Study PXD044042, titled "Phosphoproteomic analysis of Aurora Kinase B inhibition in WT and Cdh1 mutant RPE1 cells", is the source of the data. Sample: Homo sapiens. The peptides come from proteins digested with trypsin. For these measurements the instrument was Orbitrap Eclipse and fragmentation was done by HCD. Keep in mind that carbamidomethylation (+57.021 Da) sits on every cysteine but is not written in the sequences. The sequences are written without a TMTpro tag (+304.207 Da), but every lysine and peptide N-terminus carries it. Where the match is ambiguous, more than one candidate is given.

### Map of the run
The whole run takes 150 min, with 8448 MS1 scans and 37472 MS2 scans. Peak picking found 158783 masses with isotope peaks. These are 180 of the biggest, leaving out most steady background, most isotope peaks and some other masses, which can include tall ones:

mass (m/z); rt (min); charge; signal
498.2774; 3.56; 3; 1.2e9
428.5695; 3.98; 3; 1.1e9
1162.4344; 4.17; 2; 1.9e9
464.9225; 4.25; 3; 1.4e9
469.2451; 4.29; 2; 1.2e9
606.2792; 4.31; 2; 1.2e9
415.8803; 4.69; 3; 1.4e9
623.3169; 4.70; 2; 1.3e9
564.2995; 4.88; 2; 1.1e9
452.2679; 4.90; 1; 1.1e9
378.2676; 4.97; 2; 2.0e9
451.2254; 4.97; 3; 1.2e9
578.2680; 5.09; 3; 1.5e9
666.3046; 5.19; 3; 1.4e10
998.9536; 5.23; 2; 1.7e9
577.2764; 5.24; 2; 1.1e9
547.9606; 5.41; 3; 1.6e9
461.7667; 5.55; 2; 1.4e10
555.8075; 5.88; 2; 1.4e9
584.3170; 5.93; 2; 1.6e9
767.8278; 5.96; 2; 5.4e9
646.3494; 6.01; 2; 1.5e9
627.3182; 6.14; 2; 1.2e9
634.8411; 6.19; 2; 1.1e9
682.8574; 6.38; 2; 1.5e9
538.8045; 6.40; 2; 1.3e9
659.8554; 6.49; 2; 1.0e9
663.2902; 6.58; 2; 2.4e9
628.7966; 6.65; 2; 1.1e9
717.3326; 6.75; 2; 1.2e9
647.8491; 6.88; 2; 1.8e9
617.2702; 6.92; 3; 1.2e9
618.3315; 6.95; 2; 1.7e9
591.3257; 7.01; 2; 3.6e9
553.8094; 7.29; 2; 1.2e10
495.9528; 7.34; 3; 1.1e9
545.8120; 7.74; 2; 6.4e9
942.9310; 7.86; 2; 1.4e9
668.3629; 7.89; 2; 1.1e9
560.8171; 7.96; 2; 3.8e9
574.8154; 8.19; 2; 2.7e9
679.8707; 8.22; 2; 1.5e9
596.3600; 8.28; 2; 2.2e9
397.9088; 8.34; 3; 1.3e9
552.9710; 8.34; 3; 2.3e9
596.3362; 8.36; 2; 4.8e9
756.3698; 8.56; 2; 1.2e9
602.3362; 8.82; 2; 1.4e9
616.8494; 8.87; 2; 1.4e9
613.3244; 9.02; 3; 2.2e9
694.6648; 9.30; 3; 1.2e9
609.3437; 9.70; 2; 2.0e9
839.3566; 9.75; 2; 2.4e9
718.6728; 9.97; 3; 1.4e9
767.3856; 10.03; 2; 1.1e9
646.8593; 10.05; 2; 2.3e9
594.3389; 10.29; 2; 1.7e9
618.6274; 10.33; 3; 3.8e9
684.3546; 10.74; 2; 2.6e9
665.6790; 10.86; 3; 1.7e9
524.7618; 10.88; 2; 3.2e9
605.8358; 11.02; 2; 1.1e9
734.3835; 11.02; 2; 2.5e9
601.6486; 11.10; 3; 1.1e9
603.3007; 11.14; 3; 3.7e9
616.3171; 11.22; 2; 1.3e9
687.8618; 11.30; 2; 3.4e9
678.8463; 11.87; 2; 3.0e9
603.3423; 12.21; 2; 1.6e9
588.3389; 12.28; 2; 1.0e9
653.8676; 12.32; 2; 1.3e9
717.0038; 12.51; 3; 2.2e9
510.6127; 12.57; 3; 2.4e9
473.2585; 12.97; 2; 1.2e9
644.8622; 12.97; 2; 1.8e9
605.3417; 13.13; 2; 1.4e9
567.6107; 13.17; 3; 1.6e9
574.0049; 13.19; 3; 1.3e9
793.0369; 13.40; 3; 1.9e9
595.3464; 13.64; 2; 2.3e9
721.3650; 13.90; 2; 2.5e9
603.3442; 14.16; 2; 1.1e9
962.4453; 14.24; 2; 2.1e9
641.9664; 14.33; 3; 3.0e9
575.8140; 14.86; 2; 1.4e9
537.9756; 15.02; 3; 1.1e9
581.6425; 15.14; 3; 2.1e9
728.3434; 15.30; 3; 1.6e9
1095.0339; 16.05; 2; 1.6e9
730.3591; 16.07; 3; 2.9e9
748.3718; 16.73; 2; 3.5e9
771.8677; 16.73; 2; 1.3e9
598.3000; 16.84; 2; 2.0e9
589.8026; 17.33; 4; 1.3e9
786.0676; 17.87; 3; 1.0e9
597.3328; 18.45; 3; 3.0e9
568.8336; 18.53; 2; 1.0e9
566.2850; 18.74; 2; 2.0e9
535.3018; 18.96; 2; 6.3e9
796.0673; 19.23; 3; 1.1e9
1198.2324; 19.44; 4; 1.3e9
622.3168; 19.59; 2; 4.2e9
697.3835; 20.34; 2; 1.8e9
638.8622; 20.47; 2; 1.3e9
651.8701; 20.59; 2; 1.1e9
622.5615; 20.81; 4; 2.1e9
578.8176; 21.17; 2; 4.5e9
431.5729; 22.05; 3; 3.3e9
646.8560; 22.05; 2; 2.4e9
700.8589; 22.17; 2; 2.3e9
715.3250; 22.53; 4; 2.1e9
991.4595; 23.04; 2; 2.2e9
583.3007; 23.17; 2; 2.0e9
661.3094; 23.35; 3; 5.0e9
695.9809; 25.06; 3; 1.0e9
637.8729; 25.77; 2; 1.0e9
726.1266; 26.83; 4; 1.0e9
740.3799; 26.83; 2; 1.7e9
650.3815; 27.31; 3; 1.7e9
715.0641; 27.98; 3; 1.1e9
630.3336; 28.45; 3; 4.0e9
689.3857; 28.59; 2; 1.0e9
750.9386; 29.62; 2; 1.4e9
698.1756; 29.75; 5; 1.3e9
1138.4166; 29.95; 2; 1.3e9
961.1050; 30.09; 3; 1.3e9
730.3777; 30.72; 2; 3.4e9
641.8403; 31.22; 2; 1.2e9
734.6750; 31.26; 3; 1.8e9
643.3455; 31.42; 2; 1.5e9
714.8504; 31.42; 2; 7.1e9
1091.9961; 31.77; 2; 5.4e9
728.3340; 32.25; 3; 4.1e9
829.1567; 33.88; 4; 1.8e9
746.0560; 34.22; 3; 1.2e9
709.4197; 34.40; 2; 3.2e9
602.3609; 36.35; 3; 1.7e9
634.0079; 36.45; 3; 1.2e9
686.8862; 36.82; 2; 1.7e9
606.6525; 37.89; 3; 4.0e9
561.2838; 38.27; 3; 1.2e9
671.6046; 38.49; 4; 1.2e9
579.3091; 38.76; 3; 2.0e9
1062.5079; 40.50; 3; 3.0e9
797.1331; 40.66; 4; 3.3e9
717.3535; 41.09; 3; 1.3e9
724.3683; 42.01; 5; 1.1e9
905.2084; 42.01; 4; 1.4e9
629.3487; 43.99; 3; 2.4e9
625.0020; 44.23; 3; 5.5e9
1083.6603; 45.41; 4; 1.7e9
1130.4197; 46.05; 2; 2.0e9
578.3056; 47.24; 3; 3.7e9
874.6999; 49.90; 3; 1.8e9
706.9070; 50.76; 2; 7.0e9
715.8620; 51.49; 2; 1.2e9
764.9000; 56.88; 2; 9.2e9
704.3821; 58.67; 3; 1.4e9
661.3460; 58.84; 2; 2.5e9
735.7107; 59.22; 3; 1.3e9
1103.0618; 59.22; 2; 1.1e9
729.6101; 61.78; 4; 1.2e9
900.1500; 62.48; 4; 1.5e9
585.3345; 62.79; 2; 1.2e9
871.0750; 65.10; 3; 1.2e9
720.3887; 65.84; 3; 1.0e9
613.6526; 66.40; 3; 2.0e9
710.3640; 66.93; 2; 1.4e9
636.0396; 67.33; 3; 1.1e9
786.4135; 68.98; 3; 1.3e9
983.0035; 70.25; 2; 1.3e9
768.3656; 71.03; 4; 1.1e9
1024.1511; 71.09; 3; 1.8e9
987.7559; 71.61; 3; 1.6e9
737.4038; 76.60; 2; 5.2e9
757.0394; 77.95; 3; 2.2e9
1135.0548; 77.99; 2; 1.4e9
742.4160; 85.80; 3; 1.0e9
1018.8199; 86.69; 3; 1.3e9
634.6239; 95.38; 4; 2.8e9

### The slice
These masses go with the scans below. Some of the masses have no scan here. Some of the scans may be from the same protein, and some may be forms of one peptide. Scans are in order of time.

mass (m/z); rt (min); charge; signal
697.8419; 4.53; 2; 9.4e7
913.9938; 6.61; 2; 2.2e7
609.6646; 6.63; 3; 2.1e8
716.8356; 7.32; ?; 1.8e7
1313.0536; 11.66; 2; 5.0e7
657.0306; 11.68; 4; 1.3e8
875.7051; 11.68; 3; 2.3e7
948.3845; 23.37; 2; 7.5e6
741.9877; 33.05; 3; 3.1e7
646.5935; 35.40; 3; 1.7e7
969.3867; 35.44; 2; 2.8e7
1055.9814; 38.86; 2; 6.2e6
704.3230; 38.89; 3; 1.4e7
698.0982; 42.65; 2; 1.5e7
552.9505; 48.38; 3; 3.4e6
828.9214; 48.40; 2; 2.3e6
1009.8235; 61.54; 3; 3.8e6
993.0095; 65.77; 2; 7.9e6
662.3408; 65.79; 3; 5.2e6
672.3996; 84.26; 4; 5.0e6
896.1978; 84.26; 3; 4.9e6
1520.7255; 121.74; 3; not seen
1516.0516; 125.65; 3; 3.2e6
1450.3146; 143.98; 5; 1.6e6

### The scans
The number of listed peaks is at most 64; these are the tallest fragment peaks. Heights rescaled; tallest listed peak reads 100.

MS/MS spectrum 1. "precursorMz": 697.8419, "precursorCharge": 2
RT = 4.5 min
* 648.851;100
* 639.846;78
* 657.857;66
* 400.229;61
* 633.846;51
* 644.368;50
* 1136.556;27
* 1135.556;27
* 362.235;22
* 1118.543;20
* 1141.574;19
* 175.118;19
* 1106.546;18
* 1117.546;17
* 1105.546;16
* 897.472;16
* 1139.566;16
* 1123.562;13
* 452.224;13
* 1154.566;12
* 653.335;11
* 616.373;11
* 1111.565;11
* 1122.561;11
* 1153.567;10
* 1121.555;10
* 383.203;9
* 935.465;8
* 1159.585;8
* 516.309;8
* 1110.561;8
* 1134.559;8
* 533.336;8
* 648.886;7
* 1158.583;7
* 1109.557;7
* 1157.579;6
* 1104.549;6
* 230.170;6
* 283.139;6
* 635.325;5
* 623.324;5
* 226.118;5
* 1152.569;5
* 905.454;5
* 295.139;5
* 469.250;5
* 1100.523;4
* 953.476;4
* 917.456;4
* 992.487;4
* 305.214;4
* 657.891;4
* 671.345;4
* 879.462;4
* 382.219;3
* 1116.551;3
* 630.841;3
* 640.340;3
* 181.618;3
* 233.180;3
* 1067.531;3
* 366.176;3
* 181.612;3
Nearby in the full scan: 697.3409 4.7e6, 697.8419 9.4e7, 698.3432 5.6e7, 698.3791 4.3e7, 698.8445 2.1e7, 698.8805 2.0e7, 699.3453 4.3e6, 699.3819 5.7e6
Sequences that fit:
#1 GPGQPSS[+79.9663]PQR (confidence 0.98)
Interpreted peaks: 175.118 [y1], 400.229 [y3], 362.235 [b1], 516.309 [b3], 644.368 [b4], 382.219 [y3-H2O], 383.203 [y3-NH3], 469.250 [y4-H3PO4], 653.335 [y6-H3PO4], 935.465 [y9-H3PO4], 897.472 [b7-H3PO4], 616.373 [a4], 648.851 [p-H3PO4 2+], 283.139 [PGQ internal], 305.214 [whole tag]

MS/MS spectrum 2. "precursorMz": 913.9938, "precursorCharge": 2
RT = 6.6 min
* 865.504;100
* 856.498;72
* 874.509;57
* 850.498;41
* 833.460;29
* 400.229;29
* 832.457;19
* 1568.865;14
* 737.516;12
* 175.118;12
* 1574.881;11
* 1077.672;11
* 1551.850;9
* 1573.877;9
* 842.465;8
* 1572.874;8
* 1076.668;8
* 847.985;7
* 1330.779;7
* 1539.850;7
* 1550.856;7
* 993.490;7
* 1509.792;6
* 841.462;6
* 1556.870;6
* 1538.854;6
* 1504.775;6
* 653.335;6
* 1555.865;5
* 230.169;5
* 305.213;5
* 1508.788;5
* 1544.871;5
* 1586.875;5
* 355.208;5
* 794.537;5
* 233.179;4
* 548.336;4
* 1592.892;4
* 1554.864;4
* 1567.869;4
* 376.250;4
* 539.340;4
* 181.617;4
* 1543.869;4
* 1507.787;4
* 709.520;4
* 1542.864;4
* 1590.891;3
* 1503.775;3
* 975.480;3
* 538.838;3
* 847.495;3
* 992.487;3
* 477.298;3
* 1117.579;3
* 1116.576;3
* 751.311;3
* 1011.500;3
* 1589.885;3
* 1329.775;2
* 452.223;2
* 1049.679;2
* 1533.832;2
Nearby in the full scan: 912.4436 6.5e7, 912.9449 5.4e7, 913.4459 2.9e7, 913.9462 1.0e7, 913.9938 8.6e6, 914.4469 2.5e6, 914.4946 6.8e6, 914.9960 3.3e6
Compared with scan 1, the neutral mass is about 432.30 Da heavier. Shared peaks include that scan's y1 and y3. Shifted by that mass: that scan's b1 to 794.537 (b2 here), b4 to 1076.668 (b5 here).
Sequences that fit:
#1 KGPGQPSS[+79.9663]PQR (confidence 0.75)
#2 KGPGQPS[+79.9663]SPQR (confidence 0.15)
Localization is not certain.
Interpreted peaks for the first candidate: 175.118 [y1], 400.229 [y3], 751.311 [y6], 737.516 [b1], 794.537 [b2], 1076.668 [b5], 538.838 [b5 2+], 653.335 [y6-H3PO4], 992.487 [y10-H3PO4], 1329.775 [b8-H3PO4], 1507.787 [b9-NH3], 709.520 [a1], 305.213 [whole tag], 539.340 [b5 2+ M+1], 1508.788 [b9-NH3 M+1], 1509.792 [b9-NH3 M+2]

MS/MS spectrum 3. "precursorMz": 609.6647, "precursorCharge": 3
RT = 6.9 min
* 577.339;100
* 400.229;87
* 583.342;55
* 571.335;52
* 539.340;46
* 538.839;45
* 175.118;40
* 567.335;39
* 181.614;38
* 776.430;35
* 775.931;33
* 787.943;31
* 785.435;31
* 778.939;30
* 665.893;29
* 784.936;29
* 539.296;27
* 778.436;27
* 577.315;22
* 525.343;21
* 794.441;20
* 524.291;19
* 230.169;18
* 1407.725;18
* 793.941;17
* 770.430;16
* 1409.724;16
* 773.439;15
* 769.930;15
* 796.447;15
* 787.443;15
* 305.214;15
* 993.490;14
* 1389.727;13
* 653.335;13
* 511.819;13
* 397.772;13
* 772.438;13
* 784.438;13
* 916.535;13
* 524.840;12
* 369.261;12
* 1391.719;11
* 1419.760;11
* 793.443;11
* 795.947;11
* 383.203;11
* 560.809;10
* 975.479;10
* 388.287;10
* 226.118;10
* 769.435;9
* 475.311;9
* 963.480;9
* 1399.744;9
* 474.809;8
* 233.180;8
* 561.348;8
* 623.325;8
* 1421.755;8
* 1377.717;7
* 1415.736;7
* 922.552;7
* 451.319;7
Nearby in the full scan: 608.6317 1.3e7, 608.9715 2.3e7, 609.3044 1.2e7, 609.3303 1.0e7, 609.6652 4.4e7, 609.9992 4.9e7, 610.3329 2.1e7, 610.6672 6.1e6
Sequences that fit:
#1 KGPGQPSS[+79.9663]PQR (confidence 0.85)
#2 KGPGQPS[+79.9663]SPQR (confidence 0.10)
Localization is not certain.
Interpreted peaks for the first candidate: 175.118 [y1], 400.229 [y3], 369.261 [b1 2+], 397.772 [b2 2+], 474.809 [b4 2+], 538.839 [b5 2+], 383.203 [y3-NH3], 653.335 [y6-H3PO4], 305.214 [whole tag], 475.311 [b4 2+ M+1], 539.340 [b5 2+ M+1]

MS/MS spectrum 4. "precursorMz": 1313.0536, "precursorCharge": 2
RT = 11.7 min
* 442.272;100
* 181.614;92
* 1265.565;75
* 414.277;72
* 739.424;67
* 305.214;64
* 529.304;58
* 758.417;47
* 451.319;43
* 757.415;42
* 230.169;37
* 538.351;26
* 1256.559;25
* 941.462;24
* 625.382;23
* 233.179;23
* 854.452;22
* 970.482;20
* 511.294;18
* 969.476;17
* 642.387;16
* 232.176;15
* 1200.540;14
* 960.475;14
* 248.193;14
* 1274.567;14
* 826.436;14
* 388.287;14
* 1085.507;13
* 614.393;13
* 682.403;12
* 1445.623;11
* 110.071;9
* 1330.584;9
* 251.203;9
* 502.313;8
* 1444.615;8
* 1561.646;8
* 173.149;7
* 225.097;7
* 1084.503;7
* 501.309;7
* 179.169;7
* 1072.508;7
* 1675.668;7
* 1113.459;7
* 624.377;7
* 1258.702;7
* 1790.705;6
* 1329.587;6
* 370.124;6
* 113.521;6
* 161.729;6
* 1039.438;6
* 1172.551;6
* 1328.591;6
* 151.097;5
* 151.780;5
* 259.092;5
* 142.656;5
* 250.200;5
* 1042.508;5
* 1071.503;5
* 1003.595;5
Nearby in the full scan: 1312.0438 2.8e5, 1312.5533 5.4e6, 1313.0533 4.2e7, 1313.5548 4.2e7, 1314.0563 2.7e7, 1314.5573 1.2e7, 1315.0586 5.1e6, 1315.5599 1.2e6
Sequences that fit:
#1 HSLDS[+79.9663]DEEEDDDDGGSSK (confidence 0.99)
Interpreted peaks: 451.319 [y1], 538.351 [y2], 625.382 [y3], 682.403 [y4], 739.424 [y5], 854.452 [y6], 969.476 [y7], 1084.503 [y8], 442.272 [b1], 529.304 [b2], 642.387 [b3], 757.415 [b4], 1039.438 [b6], 511.294 [b2-H2O], 624.377 [b3-H2O], 826.436 [b5-H3PO4], 941.462 [b6-H3PO4], 414.277 [a1], 501.309 [a2], 614.393 [a3], 259.092 [EE internal], 110.071 [immonium H], 305.214 [whole tag], 970.482 [y7 M+1]

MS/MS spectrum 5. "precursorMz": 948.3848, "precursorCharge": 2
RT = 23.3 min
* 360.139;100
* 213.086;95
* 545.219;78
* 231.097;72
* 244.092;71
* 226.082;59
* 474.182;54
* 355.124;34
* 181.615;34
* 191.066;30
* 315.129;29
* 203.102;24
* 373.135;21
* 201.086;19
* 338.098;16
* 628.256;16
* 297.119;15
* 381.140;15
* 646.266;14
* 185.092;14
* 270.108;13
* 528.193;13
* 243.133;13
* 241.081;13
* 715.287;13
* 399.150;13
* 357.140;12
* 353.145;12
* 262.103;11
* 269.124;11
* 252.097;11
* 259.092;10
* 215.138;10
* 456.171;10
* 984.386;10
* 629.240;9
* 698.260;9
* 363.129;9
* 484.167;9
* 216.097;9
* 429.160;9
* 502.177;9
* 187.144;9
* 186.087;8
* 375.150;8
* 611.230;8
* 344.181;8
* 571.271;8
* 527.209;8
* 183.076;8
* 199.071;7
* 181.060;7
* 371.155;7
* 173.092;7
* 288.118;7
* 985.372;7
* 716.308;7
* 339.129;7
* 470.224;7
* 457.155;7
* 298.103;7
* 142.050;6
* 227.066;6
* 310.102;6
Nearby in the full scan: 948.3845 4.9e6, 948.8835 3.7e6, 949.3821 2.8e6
Sequences that fit: no peptide assigned

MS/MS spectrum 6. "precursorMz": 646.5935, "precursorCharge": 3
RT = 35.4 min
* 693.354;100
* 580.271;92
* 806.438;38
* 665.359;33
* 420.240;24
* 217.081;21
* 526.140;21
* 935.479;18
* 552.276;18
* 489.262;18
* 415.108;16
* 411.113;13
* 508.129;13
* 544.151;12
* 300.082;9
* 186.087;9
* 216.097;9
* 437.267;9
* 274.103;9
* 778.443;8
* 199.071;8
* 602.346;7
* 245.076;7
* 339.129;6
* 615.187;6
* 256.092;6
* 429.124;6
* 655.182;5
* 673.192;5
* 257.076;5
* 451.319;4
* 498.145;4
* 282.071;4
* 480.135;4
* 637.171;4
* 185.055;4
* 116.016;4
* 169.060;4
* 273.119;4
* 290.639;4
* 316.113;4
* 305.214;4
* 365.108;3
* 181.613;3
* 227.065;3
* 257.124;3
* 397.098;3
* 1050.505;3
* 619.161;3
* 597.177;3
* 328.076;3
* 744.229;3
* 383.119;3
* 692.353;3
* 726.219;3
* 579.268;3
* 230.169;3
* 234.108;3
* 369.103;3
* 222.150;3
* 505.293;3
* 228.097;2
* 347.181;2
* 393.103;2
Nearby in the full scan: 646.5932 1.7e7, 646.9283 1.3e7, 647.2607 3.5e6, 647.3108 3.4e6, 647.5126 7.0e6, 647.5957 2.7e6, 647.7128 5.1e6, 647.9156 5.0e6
Sequences that fit:
#1 DCLIEDS[+79.9663]DDEAGQS (confidence 0.99)
Interpreted peaks: 234.108 [y2], 420.240 [b1], 580.271 [b2], 693.354 [b3], 806.438 [b4], 935.479 [b5], 1050.505 [b6], 216.097 [y2-H2O], 217.081 [y2-NH3], 273.119 [y3-H2O], 274.103 [y3-NH3], 552.276 [a2], 665.359 [a3], 778.443 [a4], 186.087 [GQ internal], 227.065 [ED-H2O internal], 245.076 [ED internal], 257.124 [AGQ internal], 316.113 [DEA internal], 305.214 [whole tag]

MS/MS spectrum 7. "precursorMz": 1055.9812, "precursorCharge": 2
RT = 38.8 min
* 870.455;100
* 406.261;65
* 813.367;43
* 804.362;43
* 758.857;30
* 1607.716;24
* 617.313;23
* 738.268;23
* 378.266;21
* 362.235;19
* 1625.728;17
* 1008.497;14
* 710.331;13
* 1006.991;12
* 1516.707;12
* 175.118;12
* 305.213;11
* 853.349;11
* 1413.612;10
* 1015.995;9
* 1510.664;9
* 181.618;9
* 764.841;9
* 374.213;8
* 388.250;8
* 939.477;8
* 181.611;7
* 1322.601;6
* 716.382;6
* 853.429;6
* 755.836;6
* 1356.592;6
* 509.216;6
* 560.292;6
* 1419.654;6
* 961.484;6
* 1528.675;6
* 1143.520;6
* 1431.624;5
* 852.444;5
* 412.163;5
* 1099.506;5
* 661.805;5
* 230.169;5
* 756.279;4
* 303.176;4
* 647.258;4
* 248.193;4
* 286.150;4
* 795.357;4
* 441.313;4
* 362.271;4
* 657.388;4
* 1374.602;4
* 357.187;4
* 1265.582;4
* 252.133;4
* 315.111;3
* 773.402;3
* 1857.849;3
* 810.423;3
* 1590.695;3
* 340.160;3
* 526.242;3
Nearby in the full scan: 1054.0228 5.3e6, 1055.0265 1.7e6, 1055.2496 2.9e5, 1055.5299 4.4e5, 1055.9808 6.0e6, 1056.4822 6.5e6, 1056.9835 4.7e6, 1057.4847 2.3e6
Sequences that fit:
#1 TPPGPCCS[+79.9663]PGVGWAQR (confidence 0.99)
Interpreted peaks: 175.118 [y1], 303.176 [y2], 374.213 [y3], 560.292 [y4], 617.313 [y5], 716.382 [y6], 773.402 [y7], 870.455 [y8], 853.349 [y15 2+], 406.261 [b1], 657.388 [b4], 286.150 [y2-NH3], 357.187 [y3-NH3], 853.429 [y8-NH3], 939.477 [y9-H3PO4], 1099.506 [y10-H3PO4], 1356.592 [y12-H3PO4], 1413.612 [y13-H3PO4], 1510.664 [y14-H3PO4], 755.836 [y14-H3PO4 2+], 1607.716 [y15-H3PO4], 804.362 [y15-H3PO4 2+], 1143.520 [b8-H3PO4], 378.266 [a1], 1006.991 [p-H3PO4 2+], 252.133 [PPG internal], 315.111 [GPC internal], 412.163 [PGPC internal], 509.216 [PPGPC internal], 305.213 [whole tag]

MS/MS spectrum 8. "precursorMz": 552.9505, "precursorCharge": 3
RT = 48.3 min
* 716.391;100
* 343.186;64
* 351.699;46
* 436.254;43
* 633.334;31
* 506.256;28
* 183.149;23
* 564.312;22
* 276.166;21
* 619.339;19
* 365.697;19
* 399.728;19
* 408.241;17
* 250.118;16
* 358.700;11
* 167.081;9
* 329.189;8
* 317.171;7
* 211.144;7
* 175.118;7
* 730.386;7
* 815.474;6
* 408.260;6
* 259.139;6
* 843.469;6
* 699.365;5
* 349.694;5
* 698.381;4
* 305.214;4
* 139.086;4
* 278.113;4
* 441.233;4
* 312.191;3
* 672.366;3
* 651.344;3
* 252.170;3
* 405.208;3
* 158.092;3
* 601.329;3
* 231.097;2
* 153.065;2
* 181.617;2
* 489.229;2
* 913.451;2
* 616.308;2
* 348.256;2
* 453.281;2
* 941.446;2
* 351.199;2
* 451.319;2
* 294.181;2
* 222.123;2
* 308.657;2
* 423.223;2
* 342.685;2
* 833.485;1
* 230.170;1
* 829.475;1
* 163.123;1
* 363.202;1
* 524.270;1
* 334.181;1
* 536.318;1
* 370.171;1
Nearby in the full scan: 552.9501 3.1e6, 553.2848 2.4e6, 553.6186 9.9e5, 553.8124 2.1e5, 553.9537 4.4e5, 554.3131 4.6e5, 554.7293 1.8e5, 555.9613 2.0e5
Sequences that fit:
#1 MQS[+79.9663]PIPLTETR (confidence 0.99)
Interpreted peaks: 175.118 [y1], 276.166 [y2], 405.208 [y3], 506.256 [y4], 619.339 [y5], 716.391 [y6], 358.700 [y6 2+], 829.475 [y7], 436.254 [b1], 564.312 [b2], 941.446 [b5], 158.092 [y1-NH3], 259.139 [y2-NH3], 489.229 [y4-NH3], 601.329 [y5-H2O], 698.381 [y6-H2O], 699.365 [y6-NH3], 349.694 [y6-H2O 2+], 633.334 [b3-H3PO4], 730.386 [b4-H3PO4], 843.469 [b5-H3PO4], 408.260 [a1], 536.318 [a2], 913.451 [a5], 183.149 [PI-CO internal], 211.144 [PI internal], 231.097 [TE internal], 294.181 [PLT-H2O internal], 312.191 [PLT internal], 441.233 [PLTE internal], 305.214 [whole tag]

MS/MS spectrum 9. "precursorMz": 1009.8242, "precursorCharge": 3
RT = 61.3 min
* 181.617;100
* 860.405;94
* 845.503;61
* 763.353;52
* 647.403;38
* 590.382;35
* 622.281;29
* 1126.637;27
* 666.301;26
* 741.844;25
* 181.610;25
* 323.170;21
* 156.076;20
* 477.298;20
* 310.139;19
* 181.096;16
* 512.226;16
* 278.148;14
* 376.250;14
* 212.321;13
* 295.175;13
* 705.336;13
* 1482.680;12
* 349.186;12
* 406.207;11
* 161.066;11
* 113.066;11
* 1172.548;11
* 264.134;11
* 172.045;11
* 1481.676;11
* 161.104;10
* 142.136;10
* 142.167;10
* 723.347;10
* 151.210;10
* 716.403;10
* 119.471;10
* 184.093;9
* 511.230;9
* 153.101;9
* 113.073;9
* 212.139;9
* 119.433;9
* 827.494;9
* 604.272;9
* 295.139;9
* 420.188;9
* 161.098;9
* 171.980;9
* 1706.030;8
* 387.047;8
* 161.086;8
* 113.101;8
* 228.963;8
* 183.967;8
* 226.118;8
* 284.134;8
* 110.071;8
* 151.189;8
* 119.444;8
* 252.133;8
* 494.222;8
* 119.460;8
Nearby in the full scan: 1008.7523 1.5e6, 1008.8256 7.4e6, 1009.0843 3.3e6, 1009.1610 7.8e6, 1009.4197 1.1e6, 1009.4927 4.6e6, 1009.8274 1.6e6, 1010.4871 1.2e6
Sequences that fit:
#1 ATLGPTPTT[+79.9663]PPQPPDPSQPPPGPMQH (confidence 0.65)
#2 ATLGPTPT[+79.9663]TPPQPPDPSQPPPGPMQH (confidence 0.30)
Localization is not certain.
Interpreted peaks for the first candidate: 156.076 [y1], 284.134 [y2], 512.226 [y4], 666.301 [y6], 763.353 [y7], 860.405 [y8], 1172.548 [y11], 1481.676 [y14], 376.250 [b1], 477.298 [b2], 590.382 [b3], 647.403 [b4], 845.503 [b6], 827.494 [b6-H2O], 1126.637 [b9-H3PO4], 226.118 [PQ internal], 252.133 [PPG internal], 310.139 [PPD internal], 323.170 [PPQ internal], 349.186 [PPPG internal], 494.222 [PPDPS internal], 511.230 [PGPMQ internal], 622.281 [PPDPSQ internal], 110.071 [immonium H], 1482.680 [y14 M+1]

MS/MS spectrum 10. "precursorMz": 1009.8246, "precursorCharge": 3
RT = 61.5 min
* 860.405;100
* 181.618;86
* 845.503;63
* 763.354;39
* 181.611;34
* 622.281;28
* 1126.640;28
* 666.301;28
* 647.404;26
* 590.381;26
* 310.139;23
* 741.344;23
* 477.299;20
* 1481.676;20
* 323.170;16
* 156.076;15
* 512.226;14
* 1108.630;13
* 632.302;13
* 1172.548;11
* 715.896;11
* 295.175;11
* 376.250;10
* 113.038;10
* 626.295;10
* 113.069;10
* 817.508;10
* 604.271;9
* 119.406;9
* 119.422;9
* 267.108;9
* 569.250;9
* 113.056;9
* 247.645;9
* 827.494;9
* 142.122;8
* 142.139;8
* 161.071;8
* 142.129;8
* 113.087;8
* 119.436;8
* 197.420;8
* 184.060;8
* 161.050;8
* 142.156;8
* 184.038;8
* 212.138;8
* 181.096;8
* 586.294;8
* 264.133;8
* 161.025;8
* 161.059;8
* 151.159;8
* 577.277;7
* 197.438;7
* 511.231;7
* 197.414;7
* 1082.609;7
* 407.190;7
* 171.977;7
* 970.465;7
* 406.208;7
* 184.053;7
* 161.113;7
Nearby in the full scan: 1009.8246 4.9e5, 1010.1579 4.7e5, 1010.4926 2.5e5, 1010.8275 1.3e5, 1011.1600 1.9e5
Sequences that fit:
#1 ATLGPTPTT[+79.9663]PPQPPDPSQPPPGPMQH (confidence 0.65)
#2 ATLGPTPT[+79.9663]TPPQPPDPSQPPPGPMQH (confidence 0.30)
Localization is not certain.
Interpreted peaks for the first candidate: 156.076 [y1], 512.226 [y4], 569.250 [y5], 666.301 [y6], 763.354 [y7], 860.405 [y8], 1172.548 [y11], 1481.676 [y14], 741.344 [y14 2+], 376.250 [b1], 477.299 [b2], 590.381 [b3], 647.404 [b4], 845.503 [b6], 267.108 [y2-NH3], 827.494 [b6-H2O], 1126.640 [b9-H3PO4], 817.508 [a6], 310.139 [PPD internal], 323.170 [PPQ internal], 407.190 [PPDP internal], 511.231 [PGPMQ internal], 577.277 [PPPGPM internal], 622.281 [PPDPSQ internal], 632.302 [PPQPPD internal]

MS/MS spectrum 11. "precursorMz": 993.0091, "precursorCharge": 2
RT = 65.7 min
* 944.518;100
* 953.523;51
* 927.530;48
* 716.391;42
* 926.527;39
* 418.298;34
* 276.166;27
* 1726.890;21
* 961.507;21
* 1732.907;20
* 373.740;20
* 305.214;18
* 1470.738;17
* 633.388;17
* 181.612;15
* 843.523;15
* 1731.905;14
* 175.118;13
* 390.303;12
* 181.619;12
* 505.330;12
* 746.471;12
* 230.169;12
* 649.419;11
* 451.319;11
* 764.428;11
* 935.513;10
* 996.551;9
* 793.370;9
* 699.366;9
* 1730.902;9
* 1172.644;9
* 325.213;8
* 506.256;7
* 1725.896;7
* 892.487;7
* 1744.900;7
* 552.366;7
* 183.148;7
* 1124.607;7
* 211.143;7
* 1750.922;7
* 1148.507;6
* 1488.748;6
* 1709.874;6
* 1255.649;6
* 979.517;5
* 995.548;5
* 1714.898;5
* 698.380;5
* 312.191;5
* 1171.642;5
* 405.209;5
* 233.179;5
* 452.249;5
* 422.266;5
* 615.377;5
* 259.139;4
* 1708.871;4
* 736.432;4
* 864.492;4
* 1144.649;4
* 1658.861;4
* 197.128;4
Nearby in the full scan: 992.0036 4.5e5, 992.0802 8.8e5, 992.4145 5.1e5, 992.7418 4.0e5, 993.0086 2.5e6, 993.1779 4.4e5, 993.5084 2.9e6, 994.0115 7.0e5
Compared with scan 8, the neutral mass is about 328.17 Da heavier. Recurring here: scan 8's y1, y2, y3, y4 and y6. Moved by the same mass: that scan's b1 to 764.428 (b4 here), b2 to 892.487 (b5 here).
Sequences that fit:
#1 LSQMQS[+79.9663]PIPLTETR (confidence 0.99)
Interpreted peaks: 175.118 [y1], 276.166 [y2], 405.209 [y3], 506.256 [y4], 716.391 [y6], 926.527 [y8], 418.298 [b1], 505.330 [b2], 633.388 [b3], 764.428 [b4], 892.487 [b5], 259.139 [y2-NH3], 698.380 [y6-H2O], 699.366 [y6-NH3], 995.548 [y9-H3PO4], 615.377 [b3-H2O], 961.507 [b6-H3PO4], 1171.642 [b8-H3PO4], 390.303 [a1], 736.432 [a4], 864.492 [a5], 312.191 [PLT internal], 305.214 [whole tag]

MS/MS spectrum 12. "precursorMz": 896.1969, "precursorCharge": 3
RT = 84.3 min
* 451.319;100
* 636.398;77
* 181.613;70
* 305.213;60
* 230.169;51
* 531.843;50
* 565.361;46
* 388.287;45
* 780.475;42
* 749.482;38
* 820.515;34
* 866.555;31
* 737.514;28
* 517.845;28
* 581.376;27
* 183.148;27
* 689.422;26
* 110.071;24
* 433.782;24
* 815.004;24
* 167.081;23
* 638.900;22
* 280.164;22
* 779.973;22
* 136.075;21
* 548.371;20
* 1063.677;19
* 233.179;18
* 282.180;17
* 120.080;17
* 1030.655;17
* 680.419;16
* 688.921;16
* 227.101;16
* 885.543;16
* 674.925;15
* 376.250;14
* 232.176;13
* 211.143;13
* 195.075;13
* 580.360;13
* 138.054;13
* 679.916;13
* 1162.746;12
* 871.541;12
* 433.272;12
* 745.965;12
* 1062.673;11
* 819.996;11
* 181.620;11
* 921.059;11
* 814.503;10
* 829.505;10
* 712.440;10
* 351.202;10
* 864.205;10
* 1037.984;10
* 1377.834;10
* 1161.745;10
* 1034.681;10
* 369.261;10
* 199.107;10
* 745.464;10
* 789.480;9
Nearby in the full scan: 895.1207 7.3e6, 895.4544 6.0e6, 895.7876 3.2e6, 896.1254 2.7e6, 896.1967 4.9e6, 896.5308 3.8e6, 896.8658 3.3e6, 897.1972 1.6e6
Sequences that fit:
#1 KEPVVGGTLS[+79.9663]PLALANK (confidence 0.95)
Interpreted peaks: 451.319 [y1], 565.361 [y2], 636.398 [y3], 749.482 [y4], 820.515 [y5], 1030.655 [y7], 737.514 [b1], 369.261 [b1 2+], 866.555 [b2], 433.782 [b2 2+], 1062.673 [b4], 531.843 [b4 2+], 1161.745 [b5], 581.376 [b5 2+], 688.921 [b8 2+], 745.464 [b9 2+], 679.916 [b8-H2O 2+], 779.973 [b10-H3PO4 2+], 1034.681 [a4], 282.180 [PLA internal], 305.213 [whole tag], 680.419 [b8-H2O 2+ M+1], 689.422 [b8 2+ M+1], 745.965 [b9 2+ M+1], 1162.746 [b5 M+1]

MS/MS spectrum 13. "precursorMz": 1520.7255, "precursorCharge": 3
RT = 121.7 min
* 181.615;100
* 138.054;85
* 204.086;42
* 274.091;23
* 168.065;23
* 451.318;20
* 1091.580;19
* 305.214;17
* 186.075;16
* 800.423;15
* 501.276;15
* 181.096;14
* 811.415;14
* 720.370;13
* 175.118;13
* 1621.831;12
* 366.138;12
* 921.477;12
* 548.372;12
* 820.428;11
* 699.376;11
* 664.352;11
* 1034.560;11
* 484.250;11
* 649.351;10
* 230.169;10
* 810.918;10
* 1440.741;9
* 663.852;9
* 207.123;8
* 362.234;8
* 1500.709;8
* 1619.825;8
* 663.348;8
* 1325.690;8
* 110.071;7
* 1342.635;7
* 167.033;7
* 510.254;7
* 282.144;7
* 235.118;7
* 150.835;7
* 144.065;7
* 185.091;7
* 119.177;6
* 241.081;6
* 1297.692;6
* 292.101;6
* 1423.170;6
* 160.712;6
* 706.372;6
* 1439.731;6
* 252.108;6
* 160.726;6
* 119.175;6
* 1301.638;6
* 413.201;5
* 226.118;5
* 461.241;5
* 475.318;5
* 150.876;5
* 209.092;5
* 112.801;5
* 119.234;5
Sequences that fit:
#1 GLGCQTLGPHNPT[+79.9663]PPPSLDM[+15.9949]FAEELAEEELETPTPTQR (confidence 0.65)
#2 GLGCQTLGPHNPTPPPS[+79.9663]LDM[+15.9949]FAEELAEEELETPTPTQR (confidence 0.20)
Localization is not certain.
Interpreted peaks for the first candidate: 175.118 [y1], 501.276 [y4], 699.376 [y6], 800.423 [y7], 1500.709 [y13], 362.234 [b1], 475.318 [b2], 820.428 [b5], 921.477 [b6], 1034.560 [b7], 1091.580 [b8], 1325.690 [b10], 663.348 [b10 2+], 1439.731 [b11], 720.370 [b11 2+], 484.250 [y4-NH3], 1619.825 [b13-H3PO4], 1297.692 [a10], 282.144 [PPS internal], 413.201 [PSLD internal], 510.254 [PPSLD internal], 110.071 [immonium H], 305.214 [whole tag], 663.852 [b10 2+ M+1], 664.352 [b10 2+ M+2], 1440.741 [b11 M+1]

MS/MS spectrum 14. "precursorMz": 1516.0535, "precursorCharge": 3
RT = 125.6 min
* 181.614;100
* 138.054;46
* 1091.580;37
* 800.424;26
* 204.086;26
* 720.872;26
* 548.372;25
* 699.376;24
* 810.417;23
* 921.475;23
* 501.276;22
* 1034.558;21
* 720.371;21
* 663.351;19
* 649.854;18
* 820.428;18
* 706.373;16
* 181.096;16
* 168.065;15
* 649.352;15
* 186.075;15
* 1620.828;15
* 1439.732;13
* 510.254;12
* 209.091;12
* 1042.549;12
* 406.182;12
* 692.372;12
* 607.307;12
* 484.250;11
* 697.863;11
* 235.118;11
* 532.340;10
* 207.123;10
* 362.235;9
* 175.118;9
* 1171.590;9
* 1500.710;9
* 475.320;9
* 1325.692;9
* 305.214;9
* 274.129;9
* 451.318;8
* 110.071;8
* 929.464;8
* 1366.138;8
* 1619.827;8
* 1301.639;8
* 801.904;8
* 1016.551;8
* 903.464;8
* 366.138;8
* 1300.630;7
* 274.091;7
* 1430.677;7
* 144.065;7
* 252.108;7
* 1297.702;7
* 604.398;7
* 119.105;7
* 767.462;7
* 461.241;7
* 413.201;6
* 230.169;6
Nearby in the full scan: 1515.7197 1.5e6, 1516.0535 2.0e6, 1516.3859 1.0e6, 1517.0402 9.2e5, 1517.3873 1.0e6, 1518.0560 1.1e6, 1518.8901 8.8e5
Sequences that fit:
#1 GLGCQTLGPHNPT[+79.9663]PPPSLDMFAEELAEEELETPTPTQR via the M+2 peak (confidence 0.95)
Interpreted peaks: 175.118 [y1], 501.276 [y4], 699.376 [y6], 800.424 [y7], 929.464 [y8], 1042.549 [y9], 1171.590 [y10], 1300.630 [y11], 1500.710 [y13], 362.235 [b1], 475.320 [b2], 532.340 [b3], 692.372 [b4], 820.428 [b5], 921.475 [b6], 1034.558 [b7], 1091.580 [b8], 1325.692 [b10], 663.351 [b10 2+], 1439.732 [b11], 720.371 [b11 2+], 484.250 [y4-NH3], 903.464 [b6-H2O], 1016.551 [b7-H2O], 1619.827 [b13-H3PO4], 810.417 [b13-H3PO4 2+], 1297.702 [a10], 207.123 [PH-CO internal], 235.118 [PH internal], 252.108 [HN internal], 406.182 [GPHN internal], 413.201 [PSLD internal], 510.254 [PPSLD internal], 607.307 [PPPSLD internal], 110.071 [immonium H], 305.214 [whole tag], 720.872 [b11 2+ M+1], 1301.639 [y11 M+1], 1620.828 [b13-H3PO4 M+1]

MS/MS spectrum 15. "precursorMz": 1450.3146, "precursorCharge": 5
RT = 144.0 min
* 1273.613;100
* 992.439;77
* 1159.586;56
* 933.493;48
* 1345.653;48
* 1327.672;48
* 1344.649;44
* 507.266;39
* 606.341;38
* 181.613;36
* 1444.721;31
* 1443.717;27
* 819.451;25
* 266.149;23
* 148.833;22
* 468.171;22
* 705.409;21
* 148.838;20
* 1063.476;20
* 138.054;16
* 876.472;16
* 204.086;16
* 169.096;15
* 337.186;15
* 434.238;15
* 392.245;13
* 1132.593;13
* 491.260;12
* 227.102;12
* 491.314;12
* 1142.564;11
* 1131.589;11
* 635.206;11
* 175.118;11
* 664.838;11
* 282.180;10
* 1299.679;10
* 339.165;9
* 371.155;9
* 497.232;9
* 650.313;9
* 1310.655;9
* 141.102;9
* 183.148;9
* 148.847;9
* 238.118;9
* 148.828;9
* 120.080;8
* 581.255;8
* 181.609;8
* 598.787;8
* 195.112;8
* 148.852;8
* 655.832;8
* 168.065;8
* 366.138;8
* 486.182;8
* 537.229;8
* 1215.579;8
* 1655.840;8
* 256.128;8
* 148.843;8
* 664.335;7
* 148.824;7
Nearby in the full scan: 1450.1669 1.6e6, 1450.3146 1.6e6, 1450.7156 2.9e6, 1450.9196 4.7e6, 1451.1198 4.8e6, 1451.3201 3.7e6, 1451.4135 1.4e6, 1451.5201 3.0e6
Sequences that fit: unknown

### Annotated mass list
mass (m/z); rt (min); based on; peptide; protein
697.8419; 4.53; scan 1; GPGQPSS[+79.9663]PQR; CD2BP2
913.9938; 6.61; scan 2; KGPGQPSS[+79.9663]PQR (site uncertain); CD2BP2
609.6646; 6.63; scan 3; KGPGQPSS[+79.9663]PQR (site uncertain); CD2BP2
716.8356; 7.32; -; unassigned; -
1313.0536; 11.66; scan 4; HSLDS[+79.9663]DEEEDDDDGGSSK; CD2BP2
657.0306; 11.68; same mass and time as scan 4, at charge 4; HSLDS[+79.9663]DEEEDDDDGGSSK; CD2BP2
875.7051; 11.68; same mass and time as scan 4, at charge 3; HSLDS[+79.9663]DEEEDDDDGGSSK; CD2BP2
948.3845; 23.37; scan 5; unassigned; -
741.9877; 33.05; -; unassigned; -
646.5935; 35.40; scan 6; DCLIEDS[+79.9663]DDEAGQS; CTU2
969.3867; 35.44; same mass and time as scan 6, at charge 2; DCLIEDS[+79.9663]DDEAGQS; CTU2
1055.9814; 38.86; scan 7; TPPGPCCS[+79.9663]PGVGWAQR; CTU2
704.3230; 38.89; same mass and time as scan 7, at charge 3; TPPGPCCS[+79.9663]PGVGWAQR; CTU2
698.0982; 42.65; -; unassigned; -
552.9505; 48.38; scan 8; MQS[+79.9663]PIPLTETR; CTU2
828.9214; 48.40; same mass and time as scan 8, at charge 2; MQS[+79.9663]PIPLTETR; CTU2
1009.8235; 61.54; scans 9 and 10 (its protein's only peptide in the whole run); ATLGPTPTT[+79.9663]PPQPPDPSQPPPGPMQH (site uncertain); PPP1R11 (rests on one peptide)
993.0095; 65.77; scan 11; LSQMQS[+79.9663]PIPLTETR; CTU2
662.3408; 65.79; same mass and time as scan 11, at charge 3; LSQMQS[+79.9663]PIPLTETR; CTU2
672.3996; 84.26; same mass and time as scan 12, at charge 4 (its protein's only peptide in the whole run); KEPVVGGTLS[+79.9663]PLALANK; PER1 (rests on one peptide)
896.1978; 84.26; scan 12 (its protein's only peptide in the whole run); KEPVVGGTLS[+79.9663]PLALANK; PER1 (rests on one peptide)
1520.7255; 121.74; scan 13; GLGCQTLGPHNPT[+79.9663]PPPSLDM[+15.9949]FAEELAEEELETPTPTQR (site uncertain); CD2BP2
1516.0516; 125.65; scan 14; GLGCQTLGPHNPT[+79.9663]PPPSLDMFAEELAEEELETPTPTQR via the M+2 peak; CD2BP2
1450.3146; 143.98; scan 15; unassigned; -

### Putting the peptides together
- Scans 1, 2, 3, 4, 13 and 14: 4 peptides of CD2 antigen cytoplasmic tail-binding protein 2 (CD2BP2, O95400). These scans cover residues 45-62, 188-198 and 231-268 of its 341 residues.
- Scans 6, 7, 8 and 11: 4 peptides of Cytoplasmic tRNA 2-thiolation protein 2 (CTU2, Q2VPK5). These scans cover residues 414-443 and 502-515 of its 515 residues.